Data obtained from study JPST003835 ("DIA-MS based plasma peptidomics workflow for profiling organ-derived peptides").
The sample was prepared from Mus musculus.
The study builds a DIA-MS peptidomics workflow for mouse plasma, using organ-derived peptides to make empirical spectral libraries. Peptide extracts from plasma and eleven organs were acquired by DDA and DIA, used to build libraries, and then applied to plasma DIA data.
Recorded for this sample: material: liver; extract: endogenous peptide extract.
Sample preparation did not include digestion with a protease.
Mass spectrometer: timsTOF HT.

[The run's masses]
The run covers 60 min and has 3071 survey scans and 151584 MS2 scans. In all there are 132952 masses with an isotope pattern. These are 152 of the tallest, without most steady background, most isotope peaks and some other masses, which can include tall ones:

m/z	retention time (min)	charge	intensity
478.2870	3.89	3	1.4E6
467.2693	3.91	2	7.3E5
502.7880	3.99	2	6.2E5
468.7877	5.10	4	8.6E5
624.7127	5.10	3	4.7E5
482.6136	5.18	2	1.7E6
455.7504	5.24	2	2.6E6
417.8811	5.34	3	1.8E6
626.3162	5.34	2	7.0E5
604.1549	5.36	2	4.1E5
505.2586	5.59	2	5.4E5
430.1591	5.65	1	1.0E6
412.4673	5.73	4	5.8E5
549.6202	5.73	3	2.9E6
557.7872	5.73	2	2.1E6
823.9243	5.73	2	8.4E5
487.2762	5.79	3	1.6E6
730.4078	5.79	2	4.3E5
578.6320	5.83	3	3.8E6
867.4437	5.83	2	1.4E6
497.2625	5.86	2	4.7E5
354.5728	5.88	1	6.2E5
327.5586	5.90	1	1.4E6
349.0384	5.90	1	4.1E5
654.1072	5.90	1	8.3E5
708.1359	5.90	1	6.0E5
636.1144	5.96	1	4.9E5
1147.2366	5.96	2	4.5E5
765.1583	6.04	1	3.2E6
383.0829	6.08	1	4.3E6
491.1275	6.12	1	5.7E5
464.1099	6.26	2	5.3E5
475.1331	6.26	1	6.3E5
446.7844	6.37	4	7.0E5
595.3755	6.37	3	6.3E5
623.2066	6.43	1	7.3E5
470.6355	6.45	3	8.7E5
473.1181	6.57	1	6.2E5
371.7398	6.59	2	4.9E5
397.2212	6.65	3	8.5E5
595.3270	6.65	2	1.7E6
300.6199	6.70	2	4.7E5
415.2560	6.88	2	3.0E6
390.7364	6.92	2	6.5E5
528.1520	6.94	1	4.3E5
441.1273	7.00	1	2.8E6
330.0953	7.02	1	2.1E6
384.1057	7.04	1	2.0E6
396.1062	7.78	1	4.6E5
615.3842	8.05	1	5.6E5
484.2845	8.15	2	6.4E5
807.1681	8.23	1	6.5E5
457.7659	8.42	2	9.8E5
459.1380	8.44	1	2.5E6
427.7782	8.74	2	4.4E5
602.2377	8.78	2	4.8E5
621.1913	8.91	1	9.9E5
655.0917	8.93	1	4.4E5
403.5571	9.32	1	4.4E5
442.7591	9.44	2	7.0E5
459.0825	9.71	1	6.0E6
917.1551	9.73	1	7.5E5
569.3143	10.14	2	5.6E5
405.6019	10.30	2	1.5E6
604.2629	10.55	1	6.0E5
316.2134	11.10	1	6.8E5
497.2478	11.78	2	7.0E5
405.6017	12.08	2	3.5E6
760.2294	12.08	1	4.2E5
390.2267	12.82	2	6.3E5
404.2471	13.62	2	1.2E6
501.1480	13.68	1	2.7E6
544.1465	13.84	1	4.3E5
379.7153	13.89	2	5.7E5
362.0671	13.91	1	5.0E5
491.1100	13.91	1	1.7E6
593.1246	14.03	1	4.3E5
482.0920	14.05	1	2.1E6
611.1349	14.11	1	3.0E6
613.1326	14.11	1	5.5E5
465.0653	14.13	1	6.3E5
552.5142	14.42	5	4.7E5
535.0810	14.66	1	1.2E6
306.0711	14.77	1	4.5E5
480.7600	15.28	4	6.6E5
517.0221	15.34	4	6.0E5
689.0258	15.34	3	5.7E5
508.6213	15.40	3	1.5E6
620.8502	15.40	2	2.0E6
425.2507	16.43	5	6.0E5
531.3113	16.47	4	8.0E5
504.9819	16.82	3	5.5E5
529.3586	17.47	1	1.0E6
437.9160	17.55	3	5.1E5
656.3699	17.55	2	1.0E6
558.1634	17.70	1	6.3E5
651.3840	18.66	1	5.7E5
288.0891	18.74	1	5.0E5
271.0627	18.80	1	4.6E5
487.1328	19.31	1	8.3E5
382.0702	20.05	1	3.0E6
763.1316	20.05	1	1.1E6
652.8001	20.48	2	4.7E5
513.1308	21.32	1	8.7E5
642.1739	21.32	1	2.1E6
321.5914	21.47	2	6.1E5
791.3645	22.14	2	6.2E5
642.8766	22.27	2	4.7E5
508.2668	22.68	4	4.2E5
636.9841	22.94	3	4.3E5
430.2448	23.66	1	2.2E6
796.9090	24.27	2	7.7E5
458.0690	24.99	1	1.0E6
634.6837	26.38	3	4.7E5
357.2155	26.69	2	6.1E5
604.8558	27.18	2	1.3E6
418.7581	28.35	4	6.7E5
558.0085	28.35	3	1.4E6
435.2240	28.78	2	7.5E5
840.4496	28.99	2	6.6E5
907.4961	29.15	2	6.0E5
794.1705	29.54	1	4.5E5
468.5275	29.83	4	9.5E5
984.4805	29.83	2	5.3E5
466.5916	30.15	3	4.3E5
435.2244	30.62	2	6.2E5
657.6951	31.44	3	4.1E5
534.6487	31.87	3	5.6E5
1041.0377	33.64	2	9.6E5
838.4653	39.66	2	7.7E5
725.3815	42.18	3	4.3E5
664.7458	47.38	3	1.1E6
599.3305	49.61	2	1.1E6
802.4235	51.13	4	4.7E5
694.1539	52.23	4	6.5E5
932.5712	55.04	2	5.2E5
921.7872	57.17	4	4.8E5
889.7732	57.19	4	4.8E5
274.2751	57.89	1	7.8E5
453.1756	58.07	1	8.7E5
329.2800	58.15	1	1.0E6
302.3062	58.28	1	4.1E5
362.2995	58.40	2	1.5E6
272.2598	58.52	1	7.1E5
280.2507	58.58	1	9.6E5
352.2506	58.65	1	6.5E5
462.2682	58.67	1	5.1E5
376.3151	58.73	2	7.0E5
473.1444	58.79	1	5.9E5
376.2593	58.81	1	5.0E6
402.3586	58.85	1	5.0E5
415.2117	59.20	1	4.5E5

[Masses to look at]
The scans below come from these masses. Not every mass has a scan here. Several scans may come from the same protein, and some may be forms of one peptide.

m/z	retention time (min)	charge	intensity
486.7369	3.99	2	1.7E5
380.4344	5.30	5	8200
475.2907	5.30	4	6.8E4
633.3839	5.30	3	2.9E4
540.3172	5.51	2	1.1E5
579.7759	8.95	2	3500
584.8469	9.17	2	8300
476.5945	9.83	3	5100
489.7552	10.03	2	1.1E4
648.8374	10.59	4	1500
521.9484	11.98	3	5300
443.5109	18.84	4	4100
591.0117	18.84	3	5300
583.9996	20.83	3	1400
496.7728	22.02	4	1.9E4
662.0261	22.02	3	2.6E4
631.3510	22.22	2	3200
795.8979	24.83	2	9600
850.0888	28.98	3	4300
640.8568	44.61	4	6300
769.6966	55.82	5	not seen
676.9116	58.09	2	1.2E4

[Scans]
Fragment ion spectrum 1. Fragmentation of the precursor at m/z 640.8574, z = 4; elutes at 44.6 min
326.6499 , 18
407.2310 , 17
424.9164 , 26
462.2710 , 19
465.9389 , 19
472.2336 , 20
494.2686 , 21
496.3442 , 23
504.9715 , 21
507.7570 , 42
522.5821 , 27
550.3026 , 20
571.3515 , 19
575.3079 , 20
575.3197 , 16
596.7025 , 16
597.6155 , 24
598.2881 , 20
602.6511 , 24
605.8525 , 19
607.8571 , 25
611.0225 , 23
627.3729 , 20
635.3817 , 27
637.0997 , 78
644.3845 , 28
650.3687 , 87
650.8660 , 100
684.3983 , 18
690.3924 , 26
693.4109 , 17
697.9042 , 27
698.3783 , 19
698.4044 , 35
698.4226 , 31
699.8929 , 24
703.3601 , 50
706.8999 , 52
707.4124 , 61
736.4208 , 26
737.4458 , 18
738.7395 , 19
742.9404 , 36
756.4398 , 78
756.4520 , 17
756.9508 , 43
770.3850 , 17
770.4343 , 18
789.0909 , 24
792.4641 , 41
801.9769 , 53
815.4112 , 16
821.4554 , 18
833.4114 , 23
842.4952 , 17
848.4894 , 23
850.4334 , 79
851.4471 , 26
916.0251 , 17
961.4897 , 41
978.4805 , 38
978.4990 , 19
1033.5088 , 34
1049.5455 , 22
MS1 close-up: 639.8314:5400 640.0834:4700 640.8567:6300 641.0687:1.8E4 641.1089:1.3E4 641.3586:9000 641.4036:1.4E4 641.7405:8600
ID: SKNIKASEQILSLVAQFQNNSKL (prob. 90%)
Source protein: Malonyl-CoA decarboxylase, mitochondrial (Mlycd, Q99J39)
Peak assignments:
m/z 650.8660: b12²⁺+i
m/z 650.3687: b12²⁺
m/z 850.4334: y7
m/z 756.4398: b14²⁺
m/z 706.8999: b13²⁺
m/z 703.3601: y6
m/z 961.4897: y8-NH3
m/z 698.4044: b13-NH3²⁺
m/z 697.9042: b13-H2O²⁺
m/z 833.4114: y7-NH3
m/z 1049.5455: y9
m/z 550.3026: b10²⁺
m/z 571.3515: b5
m/z 738.7395: b20³⁺
m/z 978.4990: y8
m/z 575.3197: y5

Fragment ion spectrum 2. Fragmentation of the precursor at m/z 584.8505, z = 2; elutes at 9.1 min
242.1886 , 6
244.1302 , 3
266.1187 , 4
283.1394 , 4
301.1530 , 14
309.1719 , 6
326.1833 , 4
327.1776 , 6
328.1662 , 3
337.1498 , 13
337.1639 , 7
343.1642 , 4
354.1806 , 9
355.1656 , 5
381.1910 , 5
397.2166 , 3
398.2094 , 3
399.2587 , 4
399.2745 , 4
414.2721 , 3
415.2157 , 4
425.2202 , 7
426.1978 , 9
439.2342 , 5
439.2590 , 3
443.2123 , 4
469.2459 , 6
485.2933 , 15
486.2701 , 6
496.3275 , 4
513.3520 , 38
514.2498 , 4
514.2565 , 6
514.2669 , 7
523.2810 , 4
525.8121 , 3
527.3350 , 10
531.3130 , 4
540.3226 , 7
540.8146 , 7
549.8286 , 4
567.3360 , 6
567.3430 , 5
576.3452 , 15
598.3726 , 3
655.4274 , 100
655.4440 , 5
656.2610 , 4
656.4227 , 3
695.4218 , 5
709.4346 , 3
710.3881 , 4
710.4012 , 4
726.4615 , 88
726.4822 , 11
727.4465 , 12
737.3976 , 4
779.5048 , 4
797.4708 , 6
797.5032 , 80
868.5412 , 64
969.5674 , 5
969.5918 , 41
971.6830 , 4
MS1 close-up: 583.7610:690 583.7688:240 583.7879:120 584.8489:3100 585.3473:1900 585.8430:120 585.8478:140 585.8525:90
ID: AQTAAAAAPRIK (prob. 90%)
Source protein: Succinate dehydrogenase [ubiquinone] iron-sulfur subunit, mitochondrial (Sdhb, Q9CQA3)
Peak assignments:
m/z 655.4274: y6
m/z 726.4615: y7
m/z 797.5032: y8
m/z 868.5412: y9
m/z 969.5918: y10
m/z 513.3520: y4
m/z 485.2933: y10²⁺
m/z 301.1530: b3
m/z 354.1806: b4-H2O
m/z 426.1978: b5-NH3
m/z 514.2669: b6
m/z 425.2202: b5-H2O
m/z 540.3226: y11-H2O²⁺
m/z 540.8146: y11-NH3²⁺
m/z 486.2701: a6
m/z 242.1886: y2-H2O
m/z 355.1656: b4-NH3
m/z 399.2587: y8²⁺
m/z 496.3275: y4-NH3
m/z 399.2745: y3-NH3
m/z 283.1394: b3-H2O
m/z 244.1302: internal TAA
m/z 709.4346: y7-NH3

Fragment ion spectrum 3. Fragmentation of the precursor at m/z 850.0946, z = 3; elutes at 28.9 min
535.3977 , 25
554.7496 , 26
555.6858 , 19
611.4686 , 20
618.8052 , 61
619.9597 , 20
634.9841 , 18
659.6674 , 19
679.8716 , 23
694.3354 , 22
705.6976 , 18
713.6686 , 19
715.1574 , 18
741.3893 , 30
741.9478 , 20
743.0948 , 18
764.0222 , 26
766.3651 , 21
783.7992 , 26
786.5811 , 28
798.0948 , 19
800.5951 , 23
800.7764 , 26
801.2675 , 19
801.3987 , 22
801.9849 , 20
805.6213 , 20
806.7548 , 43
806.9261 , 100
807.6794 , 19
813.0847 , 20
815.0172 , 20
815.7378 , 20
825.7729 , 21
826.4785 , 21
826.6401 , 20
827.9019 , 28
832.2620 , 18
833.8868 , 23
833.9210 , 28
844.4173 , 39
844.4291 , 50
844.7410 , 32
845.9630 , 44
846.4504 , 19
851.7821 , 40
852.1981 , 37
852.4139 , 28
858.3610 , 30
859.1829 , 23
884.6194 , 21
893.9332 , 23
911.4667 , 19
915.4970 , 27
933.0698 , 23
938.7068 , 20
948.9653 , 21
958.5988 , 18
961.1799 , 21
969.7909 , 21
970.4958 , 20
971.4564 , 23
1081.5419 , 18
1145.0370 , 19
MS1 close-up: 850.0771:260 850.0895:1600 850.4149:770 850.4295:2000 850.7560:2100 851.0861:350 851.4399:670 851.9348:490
ID: (+42.01)-AASRDADEIHKDVQNYYGNVLK (prob. 90%)
Source protein: Arsenite methyltransferase (As3mt, Q91WU5)
Peak assignments:
m/z 618.8052: b11²⁺
m/z 845.9630: y14²⁺
m/z 844.4173: precursor-NH3³⁺
m/z 858.3610: b8
m/z 554.7496: b10²⁺
m/z 971.4564: b9
m/z 970.4958: y8
m/z 1145.0370: b20²⁺
m/z 1081.5419: y9-NH3

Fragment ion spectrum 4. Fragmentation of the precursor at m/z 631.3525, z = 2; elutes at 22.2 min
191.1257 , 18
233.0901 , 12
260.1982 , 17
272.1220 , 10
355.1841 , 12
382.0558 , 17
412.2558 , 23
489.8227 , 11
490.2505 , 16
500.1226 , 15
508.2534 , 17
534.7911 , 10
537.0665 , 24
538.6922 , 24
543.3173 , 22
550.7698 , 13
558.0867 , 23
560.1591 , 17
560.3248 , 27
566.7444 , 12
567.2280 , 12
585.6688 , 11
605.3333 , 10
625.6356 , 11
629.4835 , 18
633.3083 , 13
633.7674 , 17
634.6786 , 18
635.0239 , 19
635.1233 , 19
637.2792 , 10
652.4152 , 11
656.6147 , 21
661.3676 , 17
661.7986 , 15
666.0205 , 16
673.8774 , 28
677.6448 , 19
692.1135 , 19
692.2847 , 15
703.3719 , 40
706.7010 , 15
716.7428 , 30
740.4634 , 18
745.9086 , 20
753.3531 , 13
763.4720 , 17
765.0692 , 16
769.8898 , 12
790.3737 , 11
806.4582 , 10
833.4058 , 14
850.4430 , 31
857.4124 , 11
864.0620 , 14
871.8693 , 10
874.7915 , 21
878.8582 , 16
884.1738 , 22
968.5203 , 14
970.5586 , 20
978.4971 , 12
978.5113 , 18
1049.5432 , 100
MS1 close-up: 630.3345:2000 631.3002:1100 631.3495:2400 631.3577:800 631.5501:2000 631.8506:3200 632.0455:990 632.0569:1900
Against scan 1, the neutral mass is about 1298.71 Da lighter. The peaks in common include scan 1's y6, y7, y8 and y9.
ID: LVAQFQNNSKL (prob. 99%)
Source protein: Malonyl-CoA decarboxylase, mitochondrial (Mlycd, Q99J39)
Peak assignments:
m/z 1049.5432: y9
m/z 703.3719: y6
m/z 850.4430: y7
m/z 412.2558: b4
m/z 260.1982: y2
m/z 833.4058: y7-NH3
m/z 978.4971: y8

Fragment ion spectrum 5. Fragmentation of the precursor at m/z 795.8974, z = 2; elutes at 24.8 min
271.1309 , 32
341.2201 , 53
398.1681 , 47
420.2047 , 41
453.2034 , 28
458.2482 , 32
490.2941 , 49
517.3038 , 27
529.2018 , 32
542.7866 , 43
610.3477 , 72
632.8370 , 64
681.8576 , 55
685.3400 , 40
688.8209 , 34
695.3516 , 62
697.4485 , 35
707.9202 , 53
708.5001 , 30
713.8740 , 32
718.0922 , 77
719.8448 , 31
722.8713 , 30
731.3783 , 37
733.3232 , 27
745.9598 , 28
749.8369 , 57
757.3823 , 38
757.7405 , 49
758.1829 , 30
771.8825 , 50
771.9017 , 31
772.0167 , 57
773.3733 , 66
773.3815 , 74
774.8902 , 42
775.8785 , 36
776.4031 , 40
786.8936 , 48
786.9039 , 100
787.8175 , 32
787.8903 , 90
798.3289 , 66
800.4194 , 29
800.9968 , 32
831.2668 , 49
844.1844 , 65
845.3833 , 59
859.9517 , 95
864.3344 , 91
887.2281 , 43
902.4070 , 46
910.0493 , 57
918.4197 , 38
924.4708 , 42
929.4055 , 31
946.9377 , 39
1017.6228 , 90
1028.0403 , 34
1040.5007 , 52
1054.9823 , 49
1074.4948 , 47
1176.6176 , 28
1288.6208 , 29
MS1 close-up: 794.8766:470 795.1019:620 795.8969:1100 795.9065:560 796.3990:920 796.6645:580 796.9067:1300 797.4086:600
ID: (+42.01)-SREMGELTQTRLQ (prob. 55%); or LNLMDTTNNGVTIGAG (prob. 5%)
Source protein: 6-phosphofructo-2-kinase/fructose-2,6-bisphosphatase 1 (Pfkfb1, P70266), if the peptide is right
Peak assignments, assuming the first:
m/z 845.3833: b7
m/z 786.8936: precursor-H2O²⁺
m/z 398.1681: b3-NH3
m/z 1074.4948: b9
m/z 731.3783: y12²⁺
m/z 529.2018: b4-NH3
m/z 929.4055: b8-NH3
m/z 722.8713: b12²⁺
m/z 1288.6208: y11-NH3
m/z 1176.6176: y10
m/z 517.3038: y4

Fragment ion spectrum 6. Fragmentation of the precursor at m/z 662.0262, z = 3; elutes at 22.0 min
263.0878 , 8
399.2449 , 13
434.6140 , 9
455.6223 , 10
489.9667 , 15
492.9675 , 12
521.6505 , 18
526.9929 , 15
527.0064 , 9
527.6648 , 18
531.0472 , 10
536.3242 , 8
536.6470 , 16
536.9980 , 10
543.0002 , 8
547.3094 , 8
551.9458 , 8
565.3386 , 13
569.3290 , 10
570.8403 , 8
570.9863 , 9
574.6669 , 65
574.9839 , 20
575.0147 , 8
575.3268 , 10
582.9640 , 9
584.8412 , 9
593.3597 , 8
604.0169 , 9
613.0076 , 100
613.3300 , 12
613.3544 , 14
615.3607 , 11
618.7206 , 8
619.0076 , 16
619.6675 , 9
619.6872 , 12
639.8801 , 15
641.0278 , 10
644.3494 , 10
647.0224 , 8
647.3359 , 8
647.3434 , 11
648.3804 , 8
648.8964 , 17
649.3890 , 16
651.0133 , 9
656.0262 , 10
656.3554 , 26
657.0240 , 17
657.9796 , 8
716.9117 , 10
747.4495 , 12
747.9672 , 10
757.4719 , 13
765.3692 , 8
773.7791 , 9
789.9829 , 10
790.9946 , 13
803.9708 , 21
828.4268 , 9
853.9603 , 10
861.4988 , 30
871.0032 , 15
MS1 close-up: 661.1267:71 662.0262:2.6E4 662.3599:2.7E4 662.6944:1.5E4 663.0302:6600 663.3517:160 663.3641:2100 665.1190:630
ID: WGQIRRGVTIKPTIDDE (prob. 90%)
Source protein: Eukaryotic translation initiation factor 2 subunit 3, Y-linked (Eif2s3y, Q9Z0N2)
Peak assignments:
m/z 861.4988: b15²⁺
m/z 656.3554: precursor-NH3³⁺
m/z 803.9708: b14²⁺
m/z 639.8801: b11-NH3²⁺
m/z 747.4495: b13²⁺
m/z 575.3268: b10-H2O²⁺
m/z 656.0262: precursor-H2O³⁺
m/z 648.3804: b11²⁺
m/z 263.0878: y2

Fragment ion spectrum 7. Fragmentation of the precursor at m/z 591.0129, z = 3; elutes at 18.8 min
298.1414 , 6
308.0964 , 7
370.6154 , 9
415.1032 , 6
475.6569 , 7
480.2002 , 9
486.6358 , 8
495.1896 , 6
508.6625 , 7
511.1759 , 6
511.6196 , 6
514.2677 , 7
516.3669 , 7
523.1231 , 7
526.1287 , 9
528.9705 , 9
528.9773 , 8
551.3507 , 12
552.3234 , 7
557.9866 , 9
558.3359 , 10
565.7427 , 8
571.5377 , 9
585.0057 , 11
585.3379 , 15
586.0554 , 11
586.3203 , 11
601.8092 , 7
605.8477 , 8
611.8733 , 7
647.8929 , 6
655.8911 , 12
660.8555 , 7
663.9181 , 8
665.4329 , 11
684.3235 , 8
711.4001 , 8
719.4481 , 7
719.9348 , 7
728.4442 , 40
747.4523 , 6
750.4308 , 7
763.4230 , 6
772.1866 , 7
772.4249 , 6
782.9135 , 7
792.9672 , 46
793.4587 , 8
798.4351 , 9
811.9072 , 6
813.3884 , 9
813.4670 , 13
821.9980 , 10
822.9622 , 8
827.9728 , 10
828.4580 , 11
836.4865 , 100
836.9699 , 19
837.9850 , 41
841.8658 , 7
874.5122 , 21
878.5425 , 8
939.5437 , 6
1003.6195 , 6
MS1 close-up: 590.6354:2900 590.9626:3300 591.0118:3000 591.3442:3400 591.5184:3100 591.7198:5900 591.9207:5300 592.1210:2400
ID: VSEEPKVKEMVRVLK (prob. 90%)
Source protein: Large ribosomal subunit protein uL10m (Mrpl10, Q3TBW2)
Peak assignments:
m/z 836.4865: y14²⁺
m/z 792.9672: y13²⁺
m/z 728.4442: y12²⁺
m/z 874.5122: y7
m/z 585.3379: precursor-NH3³⁺
m/z 551.3507: y9²⁺
m/z 585.0057: precursor-H2O³⁺
m/z 827.9728: y14-NH3²⁺
m/z 528.9773: y13³⁺
m/z 663.9181: y11²⁺
m/z 719.9348: y12-NH3²⁺
m/z 719.4481: y12-H2O²⁺
m/z 298.1414: b3-H2O

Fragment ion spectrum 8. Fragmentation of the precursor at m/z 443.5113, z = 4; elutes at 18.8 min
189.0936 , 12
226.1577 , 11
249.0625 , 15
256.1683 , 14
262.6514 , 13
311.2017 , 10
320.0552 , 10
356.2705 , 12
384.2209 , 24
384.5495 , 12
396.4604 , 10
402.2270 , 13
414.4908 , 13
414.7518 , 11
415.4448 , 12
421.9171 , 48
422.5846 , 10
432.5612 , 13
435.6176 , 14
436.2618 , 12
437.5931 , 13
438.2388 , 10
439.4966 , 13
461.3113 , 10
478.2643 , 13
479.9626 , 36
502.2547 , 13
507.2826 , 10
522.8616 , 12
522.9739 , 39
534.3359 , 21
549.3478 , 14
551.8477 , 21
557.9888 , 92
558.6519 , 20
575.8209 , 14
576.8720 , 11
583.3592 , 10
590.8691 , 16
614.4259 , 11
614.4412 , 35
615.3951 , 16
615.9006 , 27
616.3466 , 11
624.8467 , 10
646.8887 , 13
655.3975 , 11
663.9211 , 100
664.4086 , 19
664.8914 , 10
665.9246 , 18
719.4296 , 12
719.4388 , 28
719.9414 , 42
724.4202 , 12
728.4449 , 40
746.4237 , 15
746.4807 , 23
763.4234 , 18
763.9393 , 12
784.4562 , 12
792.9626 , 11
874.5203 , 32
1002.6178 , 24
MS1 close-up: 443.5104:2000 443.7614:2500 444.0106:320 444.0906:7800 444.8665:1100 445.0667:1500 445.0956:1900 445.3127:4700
Same neutral mass as scan 7, at another charge and at about the same time. Recurring here: that scan's y7, y11²⁺, y12²⁺ and y13²⁺.
ID: VSEEPKVKEMVRVLK (prob. 99%)
Source protein: Large ribosomal subunit protein uL10m (Mrpl10, Q3TBW2)
Peak assignments:
m/z 663.9211: y11²⁺
m/z 557.9888: y14³⁺
m/z 728.4449: y12²⁺
m/z 614.4412: y5
m/z 874.5203: y7
m/z 1002.6178: y8
m/z 615.3951: y10²⁺
m/z 719.4296: y12-H2O²⁺
m/z 784.4562: y13-NH3²⁺
m/z 792.9626: y13²⁺

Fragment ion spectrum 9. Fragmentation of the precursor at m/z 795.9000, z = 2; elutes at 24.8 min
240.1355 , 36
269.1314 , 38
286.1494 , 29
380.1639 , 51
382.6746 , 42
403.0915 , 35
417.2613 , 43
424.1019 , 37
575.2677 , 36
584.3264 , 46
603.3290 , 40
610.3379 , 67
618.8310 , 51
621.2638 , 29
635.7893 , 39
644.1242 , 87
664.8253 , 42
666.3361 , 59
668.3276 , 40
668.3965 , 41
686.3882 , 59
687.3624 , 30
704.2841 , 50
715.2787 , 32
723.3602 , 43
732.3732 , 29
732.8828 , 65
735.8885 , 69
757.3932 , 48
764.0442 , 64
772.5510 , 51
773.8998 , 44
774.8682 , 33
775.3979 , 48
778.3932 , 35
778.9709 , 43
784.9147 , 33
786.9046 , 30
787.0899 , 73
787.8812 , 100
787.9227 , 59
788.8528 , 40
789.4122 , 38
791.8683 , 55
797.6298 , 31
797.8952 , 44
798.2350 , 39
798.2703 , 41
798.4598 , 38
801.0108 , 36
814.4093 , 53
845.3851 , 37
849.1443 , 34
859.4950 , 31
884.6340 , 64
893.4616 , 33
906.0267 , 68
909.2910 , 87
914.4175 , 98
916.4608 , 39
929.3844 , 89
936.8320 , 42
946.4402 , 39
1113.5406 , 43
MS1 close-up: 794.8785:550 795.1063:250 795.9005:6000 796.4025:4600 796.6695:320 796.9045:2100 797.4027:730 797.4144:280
ID: (+42.01)-SREMGELTQTRLQ (prob. 55%)
Source protein: 6-phosphofructo-2-kinase/fructose-2,6-bisphosphatase 1 (Pfkfb1, P70266), if the peptide is right
Peak assignments:
m/z 946.4402: b8
m/z 845.3851: b7
m/z 715.2787: b6-NH3
m/z 859.4950: y7
m/z 786.9046: precursor-H2O²⁺
m/z 286.1494: b2

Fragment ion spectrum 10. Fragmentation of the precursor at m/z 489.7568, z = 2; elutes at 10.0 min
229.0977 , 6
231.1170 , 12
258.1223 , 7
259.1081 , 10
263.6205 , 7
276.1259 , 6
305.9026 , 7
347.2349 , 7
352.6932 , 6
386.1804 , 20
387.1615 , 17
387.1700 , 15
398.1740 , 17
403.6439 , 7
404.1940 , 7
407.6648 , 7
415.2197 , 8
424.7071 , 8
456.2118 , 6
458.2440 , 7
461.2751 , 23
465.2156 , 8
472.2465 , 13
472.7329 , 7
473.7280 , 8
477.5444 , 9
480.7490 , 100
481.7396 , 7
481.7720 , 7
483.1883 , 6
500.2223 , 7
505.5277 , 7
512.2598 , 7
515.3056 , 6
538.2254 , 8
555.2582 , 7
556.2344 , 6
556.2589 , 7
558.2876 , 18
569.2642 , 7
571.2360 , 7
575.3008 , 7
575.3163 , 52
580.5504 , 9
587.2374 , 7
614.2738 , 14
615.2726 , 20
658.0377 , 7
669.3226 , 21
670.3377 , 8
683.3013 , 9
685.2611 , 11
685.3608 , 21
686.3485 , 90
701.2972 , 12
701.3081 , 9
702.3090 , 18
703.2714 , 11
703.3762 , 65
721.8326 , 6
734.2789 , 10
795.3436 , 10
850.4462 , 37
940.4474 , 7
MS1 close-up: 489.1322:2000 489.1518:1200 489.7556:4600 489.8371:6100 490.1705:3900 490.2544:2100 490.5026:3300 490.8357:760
Relative to scan 1, this peptide measures about 1581.90 Da lighter. The peaks in common include scan 1's y5, y6 and y7.
ID: QFQNNSKL (prob. 99%)
Source protein: Malonyl-CoA decarboxylase, mitochondrial (Mlycd, Q99J39)
Peak assignments:
m/z 480.7490: precursor-H2O²⁺
m/z 686.3485: y6-NH3
m/z 703.3762: y6
m/z 575.3163: y5
m/z 850.4462: y7
m/z 461.2751: y4
m/z 685.3608: y6-H2O
m/z 386.1804: b3-H2O
m/z 558.2876: y5-NH3
m/z 387.1700: b3-NH3
m/z 614.2738: b5-H2O
m/z 701.2972: b6-H2O
m/z 259.1081: b2-NH3
m/z 347.2349: y3
m/z 500.2223: b4-H2O
m/z 404.1940: b3
m/z 258.1223: b2-H2O

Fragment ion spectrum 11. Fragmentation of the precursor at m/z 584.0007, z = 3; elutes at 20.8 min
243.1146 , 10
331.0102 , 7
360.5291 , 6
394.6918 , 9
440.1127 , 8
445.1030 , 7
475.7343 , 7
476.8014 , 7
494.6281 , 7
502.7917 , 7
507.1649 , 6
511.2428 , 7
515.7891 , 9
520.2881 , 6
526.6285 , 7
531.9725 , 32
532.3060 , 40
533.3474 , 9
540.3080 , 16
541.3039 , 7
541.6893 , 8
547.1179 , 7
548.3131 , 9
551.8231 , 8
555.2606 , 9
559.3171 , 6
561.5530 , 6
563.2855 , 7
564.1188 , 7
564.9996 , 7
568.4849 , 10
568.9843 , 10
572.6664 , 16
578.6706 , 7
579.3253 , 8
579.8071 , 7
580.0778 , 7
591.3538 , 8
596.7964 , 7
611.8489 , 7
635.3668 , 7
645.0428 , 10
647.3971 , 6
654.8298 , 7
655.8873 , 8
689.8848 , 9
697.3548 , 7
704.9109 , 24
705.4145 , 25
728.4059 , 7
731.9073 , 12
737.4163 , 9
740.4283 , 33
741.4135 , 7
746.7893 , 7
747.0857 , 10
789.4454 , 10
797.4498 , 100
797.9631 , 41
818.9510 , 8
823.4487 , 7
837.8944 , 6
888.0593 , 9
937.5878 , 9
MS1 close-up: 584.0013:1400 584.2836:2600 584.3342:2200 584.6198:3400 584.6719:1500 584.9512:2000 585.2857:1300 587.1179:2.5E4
ID: GVNADVEKHLELGKKL (prob. 99%)
Source protein: DnaJ homolog subfamily C member 3 (Dnajc3, Q91YW3)
Peak assignments:
m/z 797.4498: y14²⁺
m/z 532.3060: y14³⁺+i
m/z 740.4283: y13²⁺
m/z 531.9725: y14³⁺
m/z 705.4145: y12²⁺+i
m/z 704.9109: y12²⁺
m/z 731.9073: y13-NH3²⁺
m/z 937.5878: y8
m/z 533.3474: y9²⁺
m/z 475.7343: b9²⁺
m/z 596.7964: b11²⁺
m/z 647.3971: y11²⁺

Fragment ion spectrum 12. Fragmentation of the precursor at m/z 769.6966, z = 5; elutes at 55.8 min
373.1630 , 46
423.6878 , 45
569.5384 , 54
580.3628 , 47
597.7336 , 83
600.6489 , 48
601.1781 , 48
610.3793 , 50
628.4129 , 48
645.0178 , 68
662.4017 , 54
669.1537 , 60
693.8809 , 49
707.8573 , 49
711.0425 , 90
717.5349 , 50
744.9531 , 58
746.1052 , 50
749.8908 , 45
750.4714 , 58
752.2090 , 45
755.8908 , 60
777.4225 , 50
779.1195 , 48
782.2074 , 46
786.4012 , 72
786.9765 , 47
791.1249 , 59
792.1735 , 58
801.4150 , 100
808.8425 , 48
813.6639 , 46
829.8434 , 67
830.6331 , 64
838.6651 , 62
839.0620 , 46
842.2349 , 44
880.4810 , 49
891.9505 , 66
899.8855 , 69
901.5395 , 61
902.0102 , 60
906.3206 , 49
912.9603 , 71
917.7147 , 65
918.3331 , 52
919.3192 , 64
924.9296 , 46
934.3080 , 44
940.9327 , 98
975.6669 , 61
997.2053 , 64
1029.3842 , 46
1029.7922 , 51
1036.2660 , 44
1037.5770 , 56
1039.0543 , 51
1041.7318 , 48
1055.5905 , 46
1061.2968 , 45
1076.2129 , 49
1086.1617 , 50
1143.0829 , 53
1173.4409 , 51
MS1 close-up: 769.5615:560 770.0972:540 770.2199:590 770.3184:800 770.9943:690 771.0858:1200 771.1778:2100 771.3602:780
ID: unknown

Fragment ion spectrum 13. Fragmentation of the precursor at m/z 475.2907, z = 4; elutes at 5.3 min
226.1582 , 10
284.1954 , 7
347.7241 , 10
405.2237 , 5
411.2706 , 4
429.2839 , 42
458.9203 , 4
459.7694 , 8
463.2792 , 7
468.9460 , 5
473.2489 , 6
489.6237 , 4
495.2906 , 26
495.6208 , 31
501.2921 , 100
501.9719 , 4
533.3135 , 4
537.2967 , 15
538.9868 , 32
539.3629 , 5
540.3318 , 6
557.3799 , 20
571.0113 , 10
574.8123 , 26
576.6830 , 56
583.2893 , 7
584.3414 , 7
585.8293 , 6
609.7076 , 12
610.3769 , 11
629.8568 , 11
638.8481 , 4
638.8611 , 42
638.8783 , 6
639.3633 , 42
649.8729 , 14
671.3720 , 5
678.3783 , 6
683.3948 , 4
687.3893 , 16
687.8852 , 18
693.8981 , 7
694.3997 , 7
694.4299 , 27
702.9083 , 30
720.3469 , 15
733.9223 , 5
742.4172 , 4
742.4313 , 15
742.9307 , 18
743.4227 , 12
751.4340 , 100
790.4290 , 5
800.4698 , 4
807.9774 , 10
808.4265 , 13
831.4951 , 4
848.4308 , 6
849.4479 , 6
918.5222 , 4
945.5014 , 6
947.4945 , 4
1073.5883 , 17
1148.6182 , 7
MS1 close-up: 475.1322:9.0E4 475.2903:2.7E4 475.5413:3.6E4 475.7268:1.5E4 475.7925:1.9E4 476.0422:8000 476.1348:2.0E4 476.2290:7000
ID: AVLLPKKTESHHKPKGK (prob. 99%)
Source protein: Histone H2A type 1-F (Hist1h2af, Q8CGP5)
Peak assignments:
m/z 751.4340: y13²⁺
m/z 501.2921: y13³⁺
m/z 576.6830: y15³⁺
m/z 639.3633: y11²⁺+i
m/z 429.2839: y4
m/z 638.8611: y11²⁺
m/z 538.9868: y14³⁺
m/z 702.9083: y12²⁺
m/z 694.4299: y6
m/z 574.8123: y10²⁺
m/z 557.3799: y5
m/z 742.9307: y13-NH3²⁺
m/z 742.4313: y13-H2O²⁺
m/z 609.7076: y16³⁺
m/z 629.8568: y11-H2O²⁺
m/z 347.7241: y6²⁺
m/z 807.9774: y14²⁺
m/z 459.7694: y8²⁺
m/z 584.3414: internal PKKTE
m/z 694.3997: y12-NH3²⁺
m/z 1148.6182: y10
m/z 284.1954: b3
m/z 693.8981: y12-H2O²⁺
m/z 671.3720: internal PKKTES
m/z 468.9460: y12³⁺
m/z 918.5222: y8
m/z 411.2706: y4-H2O
m/z 831.4951: y7

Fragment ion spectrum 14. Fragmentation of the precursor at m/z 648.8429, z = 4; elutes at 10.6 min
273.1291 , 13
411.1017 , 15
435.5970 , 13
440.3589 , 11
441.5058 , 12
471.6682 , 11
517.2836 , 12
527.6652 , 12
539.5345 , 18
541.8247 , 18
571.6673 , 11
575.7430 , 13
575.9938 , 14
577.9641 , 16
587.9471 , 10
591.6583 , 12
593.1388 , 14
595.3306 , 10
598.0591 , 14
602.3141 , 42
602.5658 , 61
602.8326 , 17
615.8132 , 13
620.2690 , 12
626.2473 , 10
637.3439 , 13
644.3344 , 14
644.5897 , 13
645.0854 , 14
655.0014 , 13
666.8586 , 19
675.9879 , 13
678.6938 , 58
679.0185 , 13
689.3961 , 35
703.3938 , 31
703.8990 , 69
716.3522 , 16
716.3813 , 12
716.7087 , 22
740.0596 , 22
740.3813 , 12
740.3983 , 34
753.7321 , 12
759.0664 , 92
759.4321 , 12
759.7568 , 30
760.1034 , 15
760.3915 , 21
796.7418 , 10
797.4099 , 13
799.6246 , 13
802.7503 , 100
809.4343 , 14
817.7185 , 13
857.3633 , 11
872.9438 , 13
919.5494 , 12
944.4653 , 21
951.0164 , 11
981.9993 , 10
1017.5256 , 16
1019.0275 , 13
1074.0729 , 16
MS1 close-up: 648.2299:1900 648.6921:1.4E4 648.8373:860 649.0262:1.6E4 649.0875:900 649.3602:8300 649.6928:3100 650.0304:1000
ID: SVMGALASQATKDGKNDKKEEEKK (prob. 90%)
Source protein: 26S proteasome non-ATPase regulatory subunit 4 (Psmd4, O35226)
Peak assignments:
m/z 802.7503: y22³⁺
m/z 759.0664: y21³⁺
m/z 602.5658: y22⁴⁺+i
m/z 678.6938: y18³⁺
m/z 602.3141: y22⁴⁺
m/z 740.3983: y20³⁺+i
m/z 740.0596: y20³⁺
m/z 666.8586: y11²⁺
m/z 1017.5256: y18²⁺
m/z 1074.0729: y19²⁺
m/z 644.3344: b19³⁺
m/z 644.5897: precursor-NH3⁴⁺
m/z 655.0014: y17³⁺
m/z 517.2836: y8²⁺
m/z 716.3813: y19³⁺
m/z 981.9993: y17²⁺

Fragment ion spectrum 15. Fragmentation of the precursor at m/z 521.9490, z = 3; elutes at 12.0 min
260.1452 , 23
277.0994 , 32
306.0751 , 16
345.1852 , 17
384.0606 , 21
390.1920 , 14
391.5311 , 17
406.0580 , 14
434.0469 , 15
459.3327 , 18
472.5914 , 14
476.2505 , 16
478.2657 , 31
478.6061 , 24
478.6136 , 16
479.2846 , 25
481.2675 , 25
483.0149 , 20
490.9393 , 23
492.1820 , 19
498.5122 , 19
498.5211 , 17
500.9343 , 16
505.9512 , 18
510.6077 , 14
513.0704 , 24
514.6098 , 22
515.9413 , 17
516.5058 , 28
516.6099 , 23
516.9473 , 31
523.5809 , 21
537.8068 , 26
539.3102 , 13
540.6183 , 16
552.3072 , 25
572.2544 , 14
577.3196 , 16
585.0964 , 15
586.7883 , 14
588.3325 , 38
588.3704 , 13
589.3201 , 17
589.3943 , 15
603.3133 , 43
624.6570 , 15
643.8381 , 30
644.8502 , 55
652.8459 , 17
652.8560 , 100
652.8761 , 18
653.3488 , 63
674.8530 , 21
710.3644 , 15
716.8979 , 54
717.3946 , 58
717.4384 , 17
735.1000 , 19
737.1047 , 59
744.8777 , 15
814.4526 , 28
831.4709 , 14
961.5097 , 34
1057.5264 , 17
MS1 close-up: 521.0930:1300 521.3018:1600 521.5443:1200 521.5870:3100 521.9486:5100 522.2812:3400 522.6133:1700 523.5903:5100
ID: MKETIMNQEKLAK (prob. 99%)
Source protein: Transcription factor BTF3 (Btf3, Q64152)
Peak assignments:
m/z 717.3946: y12²⁺+i
m/z 716.8979: y12²⁺
m/z 603.3133: b5
m/z 588.3325: y10²⁺
m/z 961.5097: y8
m/z 478.2657: y12³⁺
m/z 643.8381: y11-H2O²⁺
m/z 537.8068: y9²⁺
m/z 481.2675: y8²⁺
m/z 260.1452: b2
m/z 459.3327: y4
m/z 515.9413: precursor-H2O³⁺
m/z 652.8459: y11²⁺
m/z 588.3704: y5

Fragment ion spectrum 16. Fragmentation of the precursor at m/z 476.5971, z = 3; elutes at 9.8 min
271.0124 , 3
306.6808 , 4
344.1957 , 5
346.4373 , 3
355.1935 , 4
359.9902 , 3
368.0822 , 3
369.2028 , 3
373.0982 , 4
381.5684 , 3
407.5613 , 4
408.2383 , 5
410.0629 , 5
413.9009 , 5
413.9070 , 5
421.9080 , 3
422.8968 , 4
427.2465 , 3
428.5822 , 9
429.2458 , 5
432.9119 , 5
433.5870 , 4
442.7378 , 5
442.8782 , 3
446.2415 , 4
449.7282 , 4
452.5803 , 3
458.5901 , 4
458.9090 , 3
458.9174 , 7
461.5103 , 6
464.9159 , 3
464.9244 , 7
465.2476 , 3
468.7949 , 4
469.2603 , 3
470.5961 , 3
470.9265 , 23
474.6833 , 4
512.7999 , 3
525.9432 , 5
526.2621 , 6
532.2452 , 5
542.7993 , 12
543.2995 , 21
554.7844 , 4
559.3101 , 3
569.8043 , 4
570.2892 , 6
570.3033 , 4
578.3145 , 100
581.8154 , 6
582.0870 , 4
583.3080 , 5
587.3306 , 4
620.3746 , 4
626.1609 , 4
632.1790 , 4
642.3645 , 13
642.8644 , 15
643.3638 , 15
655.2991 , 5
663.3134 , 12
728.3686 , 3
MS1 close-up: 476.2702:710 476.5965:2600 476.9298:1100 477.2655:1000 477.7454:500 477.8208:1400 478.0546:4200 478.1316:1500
ID: GSKAVTRHWRVM (prob. 90%)
Source protein: Large ribosomal subunit protein uL10m (Mrpl10, Q3TBW2)
Peak assignments:
m/z 578.3145: y9²⁺
m/z 470.9265: precursor-NH3³⁺
m/z 643.3638: y10²⁺+2i
m/z 642.8644: y10²⁺+i
m/z 642.3645: y10²⁺
m/z 542.7993: y8²⁺
m/z 581.8154: b10-NH3²⁺
m/z 344.1957: b4
m/z 442.7378: y6²⁺
m/z 569.8043: y9-NH3²⁺
m/z 570.3033: y9-NH3²⁺+i
m/z 470.5961: precursor-H2O³⁺
m/z 728.3686: y5

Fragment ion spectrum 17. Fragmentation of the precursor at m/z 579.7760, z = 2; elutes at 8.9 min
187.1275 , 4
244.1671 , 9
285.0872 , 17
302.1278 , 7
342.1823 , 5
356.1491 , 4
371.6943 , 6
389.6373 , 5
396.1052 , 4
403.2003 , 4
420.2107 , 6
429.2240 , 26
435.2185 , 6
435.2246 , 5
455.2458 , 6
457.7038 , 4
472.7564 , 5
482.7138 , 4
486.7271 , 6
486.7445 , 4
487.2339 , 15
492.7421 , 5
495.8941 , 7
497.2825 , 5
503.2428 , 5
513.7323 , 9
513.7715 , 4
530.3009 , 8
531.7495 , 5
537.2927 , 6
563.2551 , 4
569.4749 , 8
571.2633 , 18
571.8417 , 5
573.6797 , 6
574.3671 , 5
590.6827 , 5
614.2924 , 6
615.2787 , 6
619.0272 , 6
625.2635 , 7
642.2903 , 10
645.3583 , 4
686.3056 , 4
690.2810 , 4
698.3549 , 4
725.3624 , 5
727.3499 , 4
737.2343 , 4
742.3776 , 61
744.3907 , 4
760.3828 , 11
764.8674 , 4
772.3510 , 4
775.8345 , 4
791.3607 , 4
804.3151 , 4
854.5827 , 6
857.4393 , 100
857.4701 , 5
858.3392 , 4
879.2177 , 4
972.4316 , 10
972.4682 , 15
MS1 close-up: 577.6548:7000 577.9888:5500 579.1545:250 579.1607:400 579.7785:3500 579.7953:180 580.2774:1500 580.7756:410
ID: WDPDKTGDKP (prob. 99%)
Source protein: Succinate dehydrogenase [ubiquinone] iron-sulfur subunit, mitochondrial (Sdhb, Q9CQA3)
Peak assignments:
m/z 857.4393: y8
m/z 742.3776: y7-H2O
m/z 429.2240: y8²⁺
m/z 571.2633: precursor-NH3²⁺
m/z 972.4682: y9
m/z 760.3828: y7
m/z 642.2903: b5
m/z 513.7323: b9-NH3²⁺
m/z 244.1671: y2
m/z 625.2635: b5-NH3
m/z 371.6943: y7-H2O²⁺
m/z 614.2924: a5
m/z 645.3583: y6

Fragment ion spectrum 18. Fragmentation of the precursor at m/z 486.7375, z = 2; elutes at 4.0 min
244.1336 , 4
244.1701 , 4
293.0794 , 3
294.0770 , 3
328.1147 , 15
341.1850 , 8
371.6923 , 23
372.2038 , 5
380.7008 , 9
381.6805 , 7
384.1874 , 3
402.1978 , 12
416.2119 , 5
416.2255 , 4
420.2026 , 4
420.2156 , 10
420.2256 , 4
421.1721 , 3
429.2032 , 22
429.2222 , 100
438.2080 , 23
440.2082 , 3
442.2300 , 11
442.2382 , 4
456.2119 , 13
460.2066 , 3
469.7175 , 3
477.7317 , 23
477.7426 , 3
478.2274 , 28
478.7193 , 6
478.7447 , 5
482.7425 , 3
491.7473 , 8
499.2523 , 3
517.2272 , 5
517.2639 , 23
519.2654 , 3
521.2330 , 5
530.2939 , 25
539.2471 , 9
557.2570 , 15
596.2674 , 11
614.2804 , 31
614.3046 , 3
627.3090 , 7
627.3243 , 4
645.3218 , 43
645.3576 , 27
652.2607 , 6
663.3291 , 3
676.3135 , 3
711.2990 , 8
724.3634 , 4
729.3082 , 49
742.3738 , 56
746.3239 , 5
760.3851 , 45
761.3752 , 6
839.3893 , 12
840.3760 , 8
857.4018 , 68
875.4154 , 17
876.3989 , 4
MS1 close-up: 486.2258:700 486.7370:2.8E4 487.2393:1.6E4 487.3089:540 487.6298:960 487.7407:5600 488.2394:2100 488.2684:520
Against scan 17, this peptide measures about 186.08 Da lighter. Recurring here: that scan's y2, y6, y7 and y8²⁺. Shifted by that mass: that scan's b5 to 456.2119 (b4 here).
ID: DPDKTGDKP (prob. 99%)
Source protein: Succinate dehydrogenase [ubiquinone] iron-sulfur subunit, mitochondrial (Sdhb, Q9CQA3)
Peak assignments:
m/z 429.2222: y8²⁺
m/z 857.4018: b8
m/z 742.3738: y7-H2O
m/z 729.3082: b7
m/z 760.3851: y7
m/z 614.2804: b6
m/z 478.2274: precursor-NH3²⁺
m/z 645.3576: y6
m/z 517.2639: y5
m/z 477.7317: precursor-H2O²⁺
m/z 371.6923: y7-H2O²⁺
m/z 429.2032: b8²⁺
m/z 328.1147: b3
m/z 557.2570: b5
m/z 456.2119: b4
m/z 402.1978: internal DKTG
m/z 839.3893: b8-H2O
m/z 596.2674: b6-H2O
m/z 442.2300: internal PDKT
m/z 420.2156: y8-H2O²⁺
m/z 380.7008: y7²⁺
m/z 539.2471: b5-H2O
m/z 840.3760: b8-NH3
m/z 711.2990: b7-H2O
m/z 341.1850: y3-H2O
m/z 416.2119: y4
m/z 420.2026: b8-H2O²⁺
m/z 244.1701: y2
m/z 499.2523: y5-H2O

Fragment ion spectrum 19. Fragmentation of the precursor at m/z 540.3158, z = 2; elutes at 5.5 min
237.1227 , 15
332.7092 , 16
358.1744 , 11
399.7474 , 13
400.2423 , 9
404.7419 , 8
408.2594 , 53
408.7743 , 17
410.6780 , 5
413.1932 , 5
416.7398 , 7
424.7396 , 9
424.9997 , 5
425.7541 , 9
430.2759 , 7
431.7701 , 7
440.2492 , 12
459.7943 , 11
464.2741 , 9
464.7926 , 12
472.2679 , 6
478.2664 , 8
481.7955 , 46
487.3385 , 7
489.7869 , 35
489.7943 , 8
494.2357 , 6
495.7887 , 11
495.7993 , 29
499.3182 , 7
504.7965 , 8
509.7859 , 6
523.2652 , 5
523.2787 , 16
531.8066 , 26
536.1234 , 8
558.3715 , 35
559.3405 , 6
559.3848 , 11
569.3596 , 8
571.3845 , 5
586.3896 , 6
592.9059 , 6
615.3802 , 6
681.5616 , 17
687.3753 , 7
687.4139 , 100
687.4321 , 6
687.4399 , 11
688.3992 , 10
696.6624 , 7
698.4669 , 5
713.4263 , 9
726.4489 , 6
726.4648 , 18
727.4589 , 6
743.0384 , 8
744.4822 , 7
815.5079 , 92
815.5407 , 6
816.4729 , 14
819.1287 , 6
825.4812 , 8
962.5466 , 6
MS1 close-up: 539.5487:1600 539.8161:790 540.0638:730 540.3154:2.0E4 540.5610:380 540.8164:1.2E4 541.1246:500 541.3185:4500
ID: TYKEKRALA (prob. 99%)
Source protein: Succinate dehydrogenase [ubiquinone] iron-sulfur subunit, mitochondrial (Sdhb, Q9CQA3)
Peak assignments:
m/z 687.4139: y6
m/z 815.5079: y7
m/z 408.2594: y7²⁺
m/z 489.7869: y8²⁺
m/z 558.3715: y5
m/z 237.1227: a2
m/z 399.7474: y7-NH3²⁺
m/z 495.7887: b8²⁺
m/z 430.2759: y4

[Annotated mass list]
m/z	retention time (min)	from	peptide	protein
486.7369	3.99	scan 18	DPDKTGDKP	Sdhb
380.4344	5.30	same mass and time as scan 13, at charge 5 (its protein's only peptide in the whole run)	AVLLPKKTESHHKPKGK	Hist1h2af (rests on one peptide)
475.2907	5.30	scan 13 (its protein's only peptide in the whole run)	AVLLPKKTESHHKPKGK	Hist1h2af (rests on one peptide)
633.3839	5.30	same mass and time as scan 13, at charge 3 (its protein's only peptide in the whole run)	AVLLPKKTESHHKPKGK	Hist1h2af (rests on one peptide)
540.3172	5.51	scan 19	TYKEKRALA	Sdhb
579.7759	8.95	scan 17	WDPDKTGDKP	Sdhb
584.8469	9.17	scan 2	AQTAAAAAPRIK	Sdhb
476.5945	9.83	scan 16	GSKAVTRHWRVM	Mrpl10
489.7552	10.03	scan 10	QFQNNSKL	Mlycd
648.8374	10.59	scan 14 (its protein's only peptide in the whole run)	SVMGALASQATKDGKNDKKEEEKK	Psmd4 (rests on one peptide)
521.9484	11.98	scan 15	MKETIMNQEKLAK	Btf3
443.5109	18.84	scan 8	VSEEPKVKEMVRVLK	Mrpl10
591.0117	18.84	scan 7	VSEEPKVKEMVRVLK	Mrpl10
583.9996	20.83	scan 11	GVNADVEKHLELGKKL	Dnajc3
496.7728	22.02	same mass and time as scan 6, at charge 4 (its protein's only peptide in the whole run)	WGQIRRGVTIKPTIDDE	Eif2s3y (rests on one peptide)
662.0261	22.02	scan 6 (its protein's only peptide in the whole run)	WGQIRRGVTIKPTIDDE	Eif2s3y (rests on one peptide)
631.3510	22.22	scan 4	LVAQFQNNSKL	Mlycd
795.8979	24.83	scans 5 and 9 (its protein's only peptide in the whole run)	(+42.01)-SREMGELTQTRLQ (uncertain)	Pfkfb1, if the peptide is right (rests on one peptide)
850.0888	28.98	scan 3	(+42.01)-AASRDADEIHKDVQNYYGNVLK	As3mt
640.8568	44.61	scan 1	SKNIKASEQILSLVAQFQNNSKL	Mlycd
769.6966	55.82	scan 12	no label	-
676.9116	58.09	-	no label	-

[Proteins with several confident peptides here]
- Scans 1, 4 and 10: 3 peptides of Malonyl-CoA decarboxylase, mitochondrial (Mlycd, Q99J39). These scans cover residues 470-492 of its 492 residues.
- Scans 2, 17, 18 and 19: 4 peptides of Succinate dehydrogenase [ubiquinone] iron-sulfur subunit, mitochondrial (Sdhb, Q9CQA3). These scans cover residues 31-42, 49-58 and 274-282 of its 282 residues.
- Scans 7, 8 and 16: 2 peptides of Large ribosomal subunit protein uL10m (Mrpl10, Q3TBW2). These scans cover residues 29-40 and 155-169 of its 262 residues.